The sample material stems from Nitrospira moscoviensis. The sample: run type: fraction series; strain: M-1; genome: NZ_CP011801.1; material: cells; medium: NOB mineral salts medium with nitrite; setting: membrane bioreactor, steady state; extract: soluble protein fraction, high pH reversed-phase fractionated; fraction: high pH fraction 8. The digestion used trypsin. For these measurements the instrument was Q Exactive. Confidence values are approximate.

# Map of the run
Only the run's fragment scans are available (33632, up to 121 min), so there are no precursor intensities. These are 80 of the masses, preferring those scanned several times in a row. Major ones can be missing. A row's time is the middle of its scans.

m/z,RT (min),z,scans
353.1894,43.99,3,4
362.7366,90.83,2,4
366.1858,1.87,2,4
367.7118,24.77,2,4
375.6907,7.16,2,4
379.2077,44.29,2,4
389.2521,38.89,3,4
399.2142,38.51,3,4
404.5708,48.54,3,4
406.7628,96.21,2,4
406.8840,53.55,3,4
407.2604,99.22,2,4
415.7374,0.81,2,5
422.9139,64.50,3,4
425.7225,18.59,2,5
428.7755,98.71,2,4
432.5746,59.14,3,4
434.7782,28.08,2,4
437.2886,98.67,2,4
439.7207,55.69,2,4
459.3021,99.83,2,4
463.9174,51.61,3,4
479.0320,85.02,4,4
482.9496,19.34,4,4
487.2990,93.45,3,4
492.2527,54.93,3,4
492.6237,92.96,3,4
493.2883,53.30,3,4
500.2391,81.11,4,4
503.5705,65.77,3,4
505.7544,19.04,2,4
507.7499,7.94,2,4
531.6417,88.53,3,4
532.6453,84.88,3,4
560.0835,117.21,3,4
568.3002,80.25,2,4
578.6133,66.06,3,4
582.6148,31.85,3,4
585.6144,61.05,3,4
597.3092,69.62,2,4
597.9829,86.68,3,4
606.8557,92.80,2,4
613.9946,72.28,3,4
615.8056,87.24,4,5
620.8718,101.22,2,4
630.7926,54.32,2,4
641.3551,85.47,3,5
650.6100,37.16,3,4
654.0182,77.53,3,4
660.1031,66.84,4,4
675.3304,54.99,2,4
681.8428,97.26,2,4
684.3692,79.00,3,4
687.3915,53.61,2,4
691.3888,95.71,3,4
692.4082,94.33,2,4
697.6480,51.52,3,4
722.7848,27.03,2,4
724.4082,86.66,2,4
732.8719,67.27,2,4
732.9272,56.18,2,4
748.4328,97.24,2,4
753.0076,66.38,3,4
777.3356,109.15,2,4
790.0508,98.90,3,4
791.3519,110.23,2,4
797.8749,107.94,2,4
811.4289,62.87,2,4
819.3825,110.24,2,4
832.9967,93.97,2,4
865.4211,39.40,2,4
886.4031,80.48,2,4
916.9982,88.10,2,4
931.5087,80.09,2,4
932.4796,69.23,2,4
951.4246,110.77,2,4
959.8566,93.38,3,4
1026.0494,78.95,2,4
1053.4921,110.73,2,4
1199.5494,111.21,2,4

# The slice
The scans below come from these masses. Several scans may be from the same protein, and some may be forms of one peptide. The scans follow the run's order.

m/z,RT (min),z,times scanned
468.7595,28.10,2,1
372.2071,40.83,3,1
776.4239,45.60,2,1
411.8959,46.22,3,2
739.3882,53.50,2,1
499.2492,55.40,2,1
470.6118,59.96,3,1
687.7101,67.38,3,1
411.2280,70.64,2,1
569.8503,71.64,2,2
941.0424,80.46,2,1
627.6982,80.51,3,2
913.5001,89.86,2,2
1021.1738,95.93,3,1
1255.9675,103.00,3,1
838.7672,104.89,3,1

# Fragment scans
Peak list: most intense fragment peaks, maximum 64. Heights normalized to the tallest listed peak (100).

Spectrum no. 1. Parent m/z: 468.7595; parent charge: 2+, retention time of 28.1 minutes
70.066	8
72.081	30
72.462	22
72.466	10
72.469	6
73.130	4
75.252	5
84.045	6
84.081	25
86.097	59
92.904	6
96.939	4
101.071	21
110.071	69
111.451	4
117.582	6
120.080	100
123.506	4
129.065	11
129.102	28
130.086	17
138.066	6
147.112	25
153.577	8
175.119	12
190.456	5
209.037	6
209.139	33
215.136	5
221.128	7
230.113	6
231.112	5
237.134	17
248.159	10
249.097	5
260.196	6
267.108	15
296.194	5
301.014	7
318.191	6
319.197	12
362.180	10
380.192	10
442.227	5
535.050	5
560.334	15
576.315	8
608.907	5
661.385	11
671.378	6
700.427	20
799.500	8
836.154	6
Fragment annotation:
147.112  y1 +K
248.159  y2 +T
319.197  y3 +A
560.334  y6 +GAI
661.385  y7 +T
129.065  b2 +GA
129.102  y1-H2O
130.086  y1-NH3
101.071  a2
230.113  internal TGA
84.081  imm(K-NH3)
86.097  imm(L/I)
120.080  imm(F)
Potential peptides:
1. GAFTGAIATK (prob. 99%)

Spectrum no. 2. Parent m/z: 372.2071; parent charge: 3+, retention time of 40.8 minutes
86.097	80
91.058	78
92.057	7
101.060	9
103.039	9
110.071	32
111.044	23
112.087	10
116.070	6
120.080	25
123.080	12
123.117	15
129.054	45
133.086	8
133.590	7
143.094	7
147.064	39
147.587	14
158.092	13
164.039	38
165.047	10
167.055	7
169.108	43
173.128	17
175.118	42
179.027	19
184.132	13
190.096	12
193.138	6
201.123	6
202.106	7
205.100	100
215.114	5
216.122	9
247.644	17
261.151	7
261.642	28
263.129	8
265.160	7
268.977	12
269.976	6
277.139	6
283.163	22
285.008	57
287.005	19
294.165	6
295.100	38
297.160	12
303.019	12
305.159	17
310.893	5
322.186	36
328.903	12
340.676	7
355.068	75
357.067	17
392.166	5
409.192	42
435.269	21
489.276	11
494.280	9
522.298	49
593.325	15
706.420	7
Fragment annotation:
175.118  y1 +R
322.186  y2 +F
435.269  y3 +L
522.298  y4 +S
706.420  y6 +LA
489.276  y8(2+) +RD
294.165  b2 +HR
147.587  b2(2+)
409.192  b3 +D
205.100  b3(2+)
261.642  b4(2+) +L
297.160  b5(2+) +A
340.676  b6(2+) +S
158.092  y1-NH3
305.159  y2-NH3
277.139  b2-NH3
392.166  b3-NH3
173.128  internal SL-CO
201.123  internal SL
86.097  imm(L/I)
110.071  imm(H)
112.087  imm(R-NH3)
120.080  imm(F)
Potential peptides:
1. HRDLASLFR (prob. 99%)

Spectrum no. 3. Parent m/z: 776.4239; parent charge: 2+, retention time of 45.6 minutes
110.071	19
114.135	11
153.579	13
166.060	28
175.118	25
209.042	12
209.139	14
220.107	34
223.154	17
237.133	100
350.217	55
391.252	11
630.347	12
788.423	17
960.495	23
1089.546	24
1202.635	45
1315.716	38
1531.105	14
Fragment annotation:
175.118  y1 +R
630.347  y6
788.423  y8 +SA
1089.546  y11 +ETA
1202.635  y12 +L
1315.716  y13 +I
237.133  b2 +VH
350.217  b3 +I
209.139  a2
110.071  imm(H)
Potential peptides:
1. VHILETASAGPLSTR (prob. 99%)

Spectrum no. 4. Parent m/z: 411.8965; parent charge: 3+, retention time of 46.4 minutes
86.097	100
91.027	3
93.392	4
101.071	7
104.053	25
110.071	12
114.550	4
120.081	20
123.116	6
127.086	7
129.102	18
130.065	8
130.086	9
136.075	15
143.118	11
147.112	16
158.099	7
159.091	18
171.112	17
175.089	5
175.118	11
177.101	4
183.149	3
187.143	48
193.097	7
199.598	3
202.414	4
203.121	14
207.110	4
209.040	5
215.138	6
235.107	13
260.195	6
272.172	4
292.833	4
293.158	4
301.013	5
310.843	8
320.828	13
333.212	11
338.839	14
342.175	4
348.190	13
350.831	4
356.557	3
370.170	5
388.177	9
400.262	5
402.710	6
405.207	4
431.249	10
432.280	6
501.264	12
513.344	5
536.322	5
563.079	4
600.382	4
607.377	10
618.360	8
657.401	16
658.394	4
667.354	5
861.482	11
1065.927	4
Fragment annotation:
175.118  y1 +R
272.172  y2 +P
400.262  y3 +K
513.344  y4 +L
600.382  y5 +S
657.401  y6 +G
861.482  y8 +GF
431.249  y8(2+)
171.112  b2 +LG
143.118  a2
86.097  imm(L/I)
104.053  imm(M)
120.081  imm(F)
Potential peptides:
1. LGAMGFGSLKPR (prob. 99%)
Likely also present: KSGDIIWVSVK (3+, m/z 411.24): y1 147.112, y3 333.212, y4 432.280, b5 501.264, y5 618.360

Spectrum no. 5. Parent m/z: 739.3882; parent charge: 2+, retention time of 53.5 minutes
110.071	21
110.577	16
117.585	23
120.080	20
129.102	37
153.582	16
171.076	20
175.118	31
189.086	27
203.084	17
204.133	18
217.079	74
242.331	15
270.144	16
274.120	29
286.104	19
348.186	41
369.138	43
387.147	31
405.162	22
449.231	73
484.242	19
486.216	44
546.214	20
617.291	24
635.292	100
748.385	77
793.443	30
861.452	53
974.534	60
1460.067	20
Fragment annotation:
204.133  y2 +GK
348.186  y4 +GS
449.231  y5 +T
635.292  y7 +GE
748.385  y8 +L
861.452  y9 +I
974.534  y10 +L
217.079  b2 +TD
405.162  b4 +ST
129.102  y1-H2O
617.291  y7-H2O
286.104  b3-H2O
387.147  b4-H2O
486.216  b5-H2O
189.086  a2
Potential peptides:
1. TDSTVLILGETGSGK (prob. 99%)

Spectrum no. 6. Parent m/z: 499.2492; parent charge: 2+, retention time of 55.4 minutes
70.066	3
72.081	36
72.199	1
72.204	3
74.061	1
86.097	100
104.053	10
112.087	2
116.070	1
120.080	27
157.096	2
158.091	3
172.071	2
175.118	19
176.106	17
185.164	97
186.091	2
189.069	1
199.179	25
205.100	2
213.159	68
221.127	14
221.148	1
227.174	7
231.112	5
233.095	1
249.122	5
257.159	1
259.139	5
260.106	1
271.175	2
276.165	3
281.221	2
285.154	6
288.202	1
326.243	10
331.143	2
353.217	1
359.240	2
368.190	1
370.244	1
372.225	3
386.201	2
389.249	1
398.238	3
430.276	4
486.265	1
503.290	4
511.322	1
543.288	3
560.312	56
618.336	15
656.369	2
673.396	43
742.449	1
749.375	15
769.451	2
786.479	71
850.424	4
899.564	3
Fragment annotation:
175.118  y1 +R
288.202  y2 +L
359.240  y3 +A
430.276  y4 +A
618.336  y6 +GM
749.375  y7 +M
850.424  y8 +T
249.122  b2 +FT
158.091  y1-NH3
271.175  y2-NH3
231.112  b2-H2O
221.127  a2
260.106  internal GMA
331.143  internal GMAA
74.061  imm(T)
86.097  imm(L/I)
104.053  imm(M)
112.087  imm(R-NH3)
120.080  imm(F)
Potential peptides:
1. FTMGMAALR (prob. 99%)
Likely also present: VILIGNLTR (2+, m/z 499.82): b2 213.159, y2 276.165, b3 326.243, y3 389.249, y4 503.290, y5 560.312, y6 673.396, y7 786.479, y8 899.564

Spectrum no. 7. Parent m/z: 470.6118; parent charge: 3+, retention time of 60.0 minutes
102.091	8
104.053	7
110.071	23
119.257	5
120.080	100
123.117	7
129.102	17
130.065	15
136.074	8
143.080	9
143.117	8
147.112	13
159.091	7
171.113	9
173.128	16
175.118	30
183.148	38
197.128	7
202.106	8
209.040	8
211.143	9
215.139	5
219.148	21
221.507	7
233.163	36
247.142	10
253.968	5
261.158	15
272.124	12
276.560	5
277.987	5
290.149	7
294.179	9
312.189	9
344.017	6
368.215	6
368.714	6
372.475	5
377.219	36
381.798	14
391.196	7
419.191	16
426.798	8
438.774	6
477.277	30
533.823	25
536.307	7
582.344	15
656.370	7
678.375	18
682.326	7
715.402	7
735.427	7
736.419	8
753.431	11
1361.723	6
Fragment annotation:
175.118  y1 +R
753.431  y6
377.219  y6(2+)
477.277  y8(2+) +TV
533.823  y9(2+) +I
582.344  y10(2+) +P
247.142  b2 +VF
735.427  y6-H2O
368.215  y6-H2O(2+)
219.148  a2
183.148  internal PI-CO
197.128  internal VP
211.143  internal PI
215.139  internal IT
294.179  internal VPP
312.189  internal PIT
120.080  imm(F)
Potential peptides:
1. VFPITVPPLRDR (prob. 99%)

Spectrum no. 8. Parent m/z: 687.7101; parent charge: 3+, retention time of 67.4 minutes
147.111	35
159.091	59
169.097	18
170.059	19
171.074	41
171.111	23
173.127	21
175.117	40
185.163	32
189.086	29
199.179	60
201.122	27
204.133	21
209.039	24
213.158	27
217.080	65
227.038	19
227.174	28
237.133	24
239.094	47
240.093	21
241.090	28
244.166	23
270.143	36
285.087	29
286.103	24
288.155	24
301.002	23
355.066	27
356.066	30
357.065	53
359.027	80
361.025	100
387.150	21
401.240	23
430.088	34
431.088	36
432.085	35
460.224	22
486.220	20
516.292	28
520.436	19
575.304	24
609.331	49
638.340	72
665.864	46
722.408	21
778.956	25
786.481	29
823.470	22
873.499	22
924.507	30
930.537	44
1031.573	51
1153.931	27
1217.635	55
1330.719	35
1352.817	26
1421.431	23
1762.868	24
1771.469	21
Fragment annotation:
175.117  y1 +R
786.481  y7
873.499  y8 +S
930.537  y9 +G
1031.573  y10 +T
516.292  y10(2+)
1217.635  y12 +GE
609.331  y12(2+)
1330.719  y13 +L
665.864  y13(2+)
722.408  y14(2+) +I
778.956  y15(2+) +L
217.080  b2 +TD
286.103  b3-H2O
387.150  b4-H2O
486.220  b5-H2O
189.086  a2
270.143  internal STV-H2O
288.155  internal STV
401.240  internal STVL
Potential peptides:
1. TDSTVLILGETGSGKELIAR isolated at M+1 (prob. 99%)

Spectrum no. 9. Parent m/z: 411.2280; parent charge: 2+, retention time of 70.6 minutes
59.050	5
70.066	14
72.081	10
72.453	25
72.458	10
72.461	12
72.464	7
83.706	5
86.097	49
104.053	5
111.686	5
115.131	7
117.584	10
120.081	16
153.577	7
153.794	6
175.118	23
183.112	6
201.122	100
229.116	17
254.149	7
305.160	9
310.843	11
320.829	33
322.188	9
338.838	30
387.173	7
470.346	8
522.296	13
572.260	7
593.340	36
Relative to scan 2, this peptide measures about 293.16 Da lighter. Recurring here: scan 2's y1, y2 and y4.
Fragment annotation:
175.118  y1 +R
322.188  y2 +F
522.296  y4 +SL
593.340  y5 +A
229.116  b2 +DL
305.160  y2-NH3
201.122  a2
86.097  imm(L/I)
120.081  imm(F)
Potential peptides:
1. DLASLFR (prob. 95%)

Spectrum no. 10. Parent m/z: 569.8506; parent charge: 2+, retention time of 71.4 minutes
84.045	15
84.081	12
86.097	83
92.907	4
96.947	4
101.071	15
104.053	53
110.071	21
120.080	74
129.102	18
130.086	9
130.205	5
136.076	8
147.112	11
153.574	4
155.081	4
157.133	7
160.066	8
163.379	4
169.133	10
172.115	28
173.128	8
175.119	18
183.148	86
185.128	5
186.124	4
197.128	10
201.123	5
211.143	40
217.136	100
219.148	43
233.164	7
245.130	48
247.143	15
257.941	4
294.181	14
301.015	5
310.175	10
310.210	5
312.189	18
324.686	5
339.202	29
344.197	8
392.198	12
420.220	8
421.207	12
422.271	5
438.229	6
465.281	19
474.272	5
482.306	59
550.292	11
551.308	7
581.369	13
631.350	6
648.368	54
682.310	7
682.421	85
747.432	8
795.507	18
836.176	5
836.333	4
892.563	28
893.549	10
Relative to scan 7, the neutral mass is about 271.13 Da lighter. Shared peaks include that scan's b2 and y1. Moved by the same mass: that scan's y6 to 482.306 (y4 here).
Fragment annotation:
175.119  y1 +R
482.306  y4 +PPL
581.369  y5 +V
682.421  y6 +T
795.507  y7 +I
892.563  y8 +P
247.143  b2 +VF
344.197  b3 +P
465.281  y4-NH3
219.148  a2
294.181  internal VPP
312.189  internal PIT
86.097  imm(L/I)
120.080  imm(F)
Potential peptides:
1. VFPITVPPLR (prob. 99%)

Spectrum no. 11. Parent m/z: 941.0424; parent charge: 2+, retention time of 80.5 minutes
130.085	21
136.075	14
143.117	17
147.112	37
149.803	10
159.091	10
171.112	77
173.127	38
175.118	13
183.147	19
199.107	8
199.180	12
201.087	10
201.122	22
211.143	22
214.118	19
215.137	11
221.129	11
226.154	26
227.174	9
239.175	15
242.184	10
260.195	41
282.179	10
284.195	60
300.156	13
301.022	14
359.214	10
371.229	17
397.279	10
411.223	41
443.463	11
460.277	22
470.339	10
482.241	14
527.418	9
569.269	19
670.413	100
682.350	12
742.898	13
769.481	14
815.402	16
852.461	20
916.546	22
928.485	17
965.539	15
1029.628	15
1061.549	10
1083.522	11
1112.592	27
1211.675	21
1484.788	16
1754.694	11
Fragment annotation:
147.112  y1 +K
260.195  y2 +L
460.277  y4 +AE
670.413  y6 +PL
769.481  y7 +V
916.546  y8 +F
1029.628  y9 +L
1484.788  y14
742.898  y14(2+)
171.112  b2 +AV
284.195  b3 +I
397.279  b4 +L
852.461  b9
965.539  b10 +L
1112.592  b11 +F
1211.675  b12 +V
130.085  y1-NH3
242.184  y2-H2O
371.229  y3-H2O
143.117  a2
173.127  internal LS-CO
183.147  internal PL-CO
199.180  internal IL-CO
201.087  internal AE
201.122  internal LS
211.143  internal PL
227.174  internal IL
282.179  internal PLA
411.223  internal PLAE
Potential peptides:
1. AVILSSGSHLFVPLAELK (prob. 99%)

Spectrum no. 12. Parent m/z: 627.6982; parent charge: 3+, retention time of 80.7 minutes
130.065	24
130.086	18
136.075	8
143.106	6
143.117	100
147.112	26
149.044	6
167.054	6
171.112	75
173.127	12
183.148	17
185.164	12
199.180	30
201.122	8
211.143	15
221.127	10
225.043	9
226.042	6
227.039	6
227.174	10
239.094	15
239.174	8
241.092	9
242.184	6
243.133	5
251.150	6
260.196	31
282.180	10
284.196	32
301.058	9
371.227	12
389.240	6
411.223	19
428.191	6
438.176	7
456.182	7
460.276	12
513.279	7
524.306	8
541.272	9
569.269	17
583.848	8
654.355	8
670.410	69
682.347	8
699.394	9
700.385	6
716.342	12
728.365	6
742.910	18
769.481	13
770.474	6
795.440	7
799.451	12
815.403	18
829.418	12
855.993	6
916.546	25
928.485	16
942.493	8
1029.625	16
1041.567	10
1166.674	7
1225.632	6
The same neutral mass as scan 11, at another charge and at about the same time. Recurring here: that scan's y1, y2, y4, y6, y7, y8, y9 and y14(2+).
Fragment annotation:
147.112  y1 +K
260.196  y2 +L
389.240  y3 +E
460.276  y4 +A
670.410  y6 +PL
769.481  y7 +V
916.546  y8 +F
1029.625  y9 +L
1166.674  y10 +H
583.848  y10(2+)
699.394  y13(2+) +SGS
742.910  y14(2+) +S
799.451  y15(2+) +L
855.993  y16(2+) +I
171.112  b2 +AV
284.196  b3 +I
130.086  y1-NH3
242.184  y2-H2O
371.227  y3-H2O
143.117  a2
173.127  internal LS-CO
183.148  internal PL-CO
199.180  internal IL-CO
201.122  internal LS
211.143  internal PL
227.174  internal IL
243.133  internal EL
251.150  internal HL
282.180  internal PLA
411.223  internal PLAE
524.306  internal PLAEL
Potential peptides:
1. AVILSSGSHLFVPLAELK (prob. 99%)

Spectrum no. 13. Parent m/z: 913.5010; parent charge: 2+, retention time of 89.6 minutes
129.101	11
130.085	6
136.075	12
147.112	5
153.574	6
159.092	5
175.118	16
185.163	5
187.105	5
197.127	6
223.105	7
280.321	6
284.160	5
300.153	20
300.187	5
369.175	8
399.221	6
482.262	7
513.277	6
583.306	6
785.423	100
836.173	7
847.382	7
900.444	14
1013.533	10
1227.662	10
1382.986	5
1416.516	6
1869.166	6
Fragment annotation:
175.118  y1 +R
785.423  y7
900.444  y8 +D
1013.533  y9 +L
1227.662  y11 +TL
300.153  b3 +ADI
399.221  b4 +V
513.277  y4-NH3
187.105  internal VS
300.187  internal IVS
Potential peptides:
1. ADIVSLTLLDPGTNQLR (prob. 90%)

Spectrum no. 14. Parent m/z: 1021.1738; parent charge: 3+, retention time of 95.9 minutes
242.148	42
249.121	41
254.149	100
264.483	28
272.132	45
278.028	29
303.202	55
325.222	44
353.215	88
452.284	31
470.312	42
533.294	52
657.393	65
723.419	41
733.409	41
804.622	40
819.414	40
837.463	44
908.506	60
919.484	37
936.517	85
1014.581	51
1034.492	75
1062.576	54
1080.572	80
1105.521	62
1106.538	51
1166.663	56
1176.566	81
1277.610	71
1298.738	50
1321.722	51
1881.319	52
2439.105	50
Fragment annotation:
303.202  y3 +VGK
533.294  y5 +TE
733.409  y7 +SL
919.484  y9 +AD
1034.492  y10 +D
1105.521  y11 +A
1176.566  y12 +A
1277.610  y13 +T
272.132  b2 +DR
723.419  b7
837.463  b8 +N
936.517  b9 +V
1080.572  b11 +GS
1321.722  b13 +LQ
1062.576  b11-H2O
242.148  internal LQ
249.121  internal FT
452.284  internal PLGAL
Potential peptides:
1. DRPLGALNVGSLQDEAFTAADADSLTEVGK isolated at M+1 (prob. 90%)

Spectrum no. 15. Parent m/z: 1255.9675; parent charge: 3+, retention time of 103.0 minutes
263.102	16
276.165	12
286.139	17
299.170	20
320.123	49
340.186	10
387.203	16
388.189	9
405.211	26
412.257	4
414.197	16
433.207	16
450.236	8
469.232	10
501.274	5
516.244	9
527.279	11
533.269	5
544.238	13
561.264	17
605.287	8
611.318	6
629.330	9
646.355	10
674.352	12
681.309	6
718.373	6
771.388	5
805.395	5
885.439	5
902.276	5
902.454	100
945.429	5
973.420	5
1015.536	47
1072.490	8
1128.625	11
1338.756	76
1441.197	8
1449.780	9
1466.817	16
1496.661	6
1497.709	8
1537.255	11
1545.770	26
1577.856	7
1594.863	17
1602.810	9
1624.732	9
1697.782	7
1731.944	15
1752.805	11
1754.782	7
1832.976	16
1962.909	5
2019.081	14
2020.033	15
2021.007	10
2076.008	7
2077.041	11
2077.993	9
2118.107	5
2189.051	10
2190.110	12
Fragment annotation:
276.165  y2 +TR
405.211  y3 +E
605.287  y5 +AE
718.373  y6 +L
805.395  y7 +S
902.454  y8 +P
1015.536  y9 +I
1128.625  y10 +I
1338.756  y12 +PL
1466.817  y13 +Q
1594.863  y14 +Q
1731.944  y15 +H
1832.976  y16 +T
2019.081  y17 +W
2118.107  y18 +V
1545.770  y27(2+)
263.102  b2 +FD
320.123  b3 +G
433.207  b4 +L
561.264  b5 +Q
674.352  b6 +L
387.203  y3-H2O
516.244  y4-H2O
1449.780  y13-NH3
1577.856  y14-NH3
1537.255  y27-NH3(2+)
544.238  b5-NH3
533.269  a5
646.355  a6
286.139  internal DGL
299.170  internal GLQ
340.186  internal PIE
414.197  internal DGLQ
Potential peptides:
1. FDGLQLPIEESSSGWVWTHQQPLIIPSLAEETR isolated at M+2 (prob. 99%)

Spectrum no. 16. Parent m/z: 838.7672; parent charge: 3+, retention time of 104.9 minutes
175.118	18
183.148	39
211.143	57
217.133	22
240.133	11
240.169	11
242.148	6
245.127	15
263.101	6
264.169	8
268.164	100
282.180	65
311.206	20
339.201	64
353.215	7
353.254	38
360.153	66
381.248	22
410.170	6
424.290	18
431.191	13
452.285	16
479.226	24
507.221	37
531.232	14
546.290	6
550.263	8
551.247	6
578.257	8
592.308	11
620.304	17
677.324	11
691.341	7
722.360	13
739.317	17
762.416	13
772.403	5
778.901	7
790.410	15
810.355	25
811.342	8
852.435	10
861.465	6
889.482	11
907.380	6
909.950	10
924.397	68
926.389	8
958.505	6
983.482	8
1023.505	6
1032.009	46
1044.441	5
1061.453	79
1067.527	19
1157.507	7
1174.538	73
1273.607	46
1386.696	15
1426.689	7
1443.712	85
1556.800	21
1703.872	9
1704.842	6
Fragment annotation:
175.118  y1 +R
739.317  y6
810.355  y7 +A
924.397  y8 +N
1061.453  y9 +H
531.232  y9(2+)
1174.538  y10 +L
1273.607  y11 +V
1386.696  y12 +L
1443.712  y13 +G
722.360  y13(2+)
1556.800  y14 +I
778.901  y14(2+)
1703.872  y15 +F
852.435  y15(2+)
909.950  y16(2+) +D
983.482  y17(2+) +F
1032.009  y18(2+) +P
1067.527  y19(2+) +A
211.143  b2 +LP
282.180  b3 +A
381.248  b4 +V
452.285  b5 +A
958.505  b9
907.380  y8-NH3
1157.507  y10-NH3
1426.689  y13-NH3
1023.505  y18-NH3(2+)
264.169  b3-H2O
183.148  a2
353.254  a4
424.290  a5
217.133  internal PF-CO
242.148  internal AVA
245.127  internal PF
263.101  internal FD
268.164  internal PAV
339.201  internal PAVA
360.153  internal PFD
410.170  internal FDF
431.191  internal APFD
507.221  internal PFDF
620.304  internal PFDFI
677.324  internal PFDFIG
Potential peptides:
1. LPAVAPFDFIGLVLHNASTNMMR (prob. 99%)

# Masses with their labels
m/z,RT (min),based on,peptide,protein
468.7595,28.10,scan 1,GAFTGAIATK,Sigma-54 dependent transcriptional regulator (A0A0K2G6I8)
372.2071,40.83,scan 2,HRDLASLFR,Sigma-54 dependent transcriptional regulator (A0A0K2G6I8)
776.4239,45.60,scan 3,VHILETASAGPLSTR,Sigma-54 dependent transcriptional regulator (A0A0K2G6I8)
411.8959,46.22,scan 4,LGAMGFGSLKPR,Sigma-54 dependent transcriptional regulator (A0A0K2G6I8)
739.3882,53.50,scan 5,TDSTVLILGETGSGK,Sigma-54 dependent transcriptional regulator (A0A0K2G6I8)
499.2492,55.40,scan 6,FTMGMAALR,Sigma-54 dependent transcriptional regulator (A0A0K2G6I8)
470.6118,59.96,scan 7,VFPITVPPLRDR,Sigma-54 dependent transcriptional regulator (A0A0K2G6I8)
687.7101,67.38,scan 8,TDSTVLILGETGSGKELIAR isolated at M+1,Sigma-54 dependent transcriptional regulator (A0A0K2G6I8)
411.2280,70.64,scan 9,DLASLFR,Sigma-54 dependent transcriptional regulator (A0A0K2G6I8)
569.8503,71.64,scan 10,VFPITVPPLR,Sigma-54 dependent transcriptional regulator (A0A0K2G6I8)
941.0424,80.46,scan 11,AVILSSGSHLFVPLAELK,Sigma-54 dependent transcriptional regulator (A0A0K2G6I8)
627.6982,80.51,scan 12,AVILSSGSHLFVPLAELK,Sigma-54 dependent transcriptional regulator (A0A0K2G6I8)
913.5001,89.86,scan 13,ADIVSLTLLDPGTNQLR,Sigma-54 dependent transcriptional regulator (A0A0K2G6I8)
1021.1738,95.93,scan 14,DRPLGALNVGSLQDEAFTAADADSLTEVGK isolated at M+1,Sigma-54 dependent transcriptional regulator (A0A0K2G6I8)
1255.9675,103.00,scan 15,FDGLQLPIEESSSGWVWTHQQPLIIPSLAEETR isolated at M+2,Sigma-54 dependent transcriptional regulator (A0A0K2G6I8)
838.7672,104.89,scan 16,LPAVAPFDFIGLVLHNASTNMMR,Sigma-54 dependent transcriptional regulator (A0A0K2G6I8)

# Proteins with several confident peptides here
- Scans 1, 2, 3, 4, 5, 6, 7, 8, 9, 10, 11, 12, 13, 14, 15 and 16: 15 peptides of Sigma-54 dependent transcriptional regulator (NITMOv2_0015, A0A0K2G6I8). These scans cover residues 51-59, 65-144, 163-174, 251-267, 338-367, 429-448, 484-493, 572-583 and 636-653 of its 718 residues.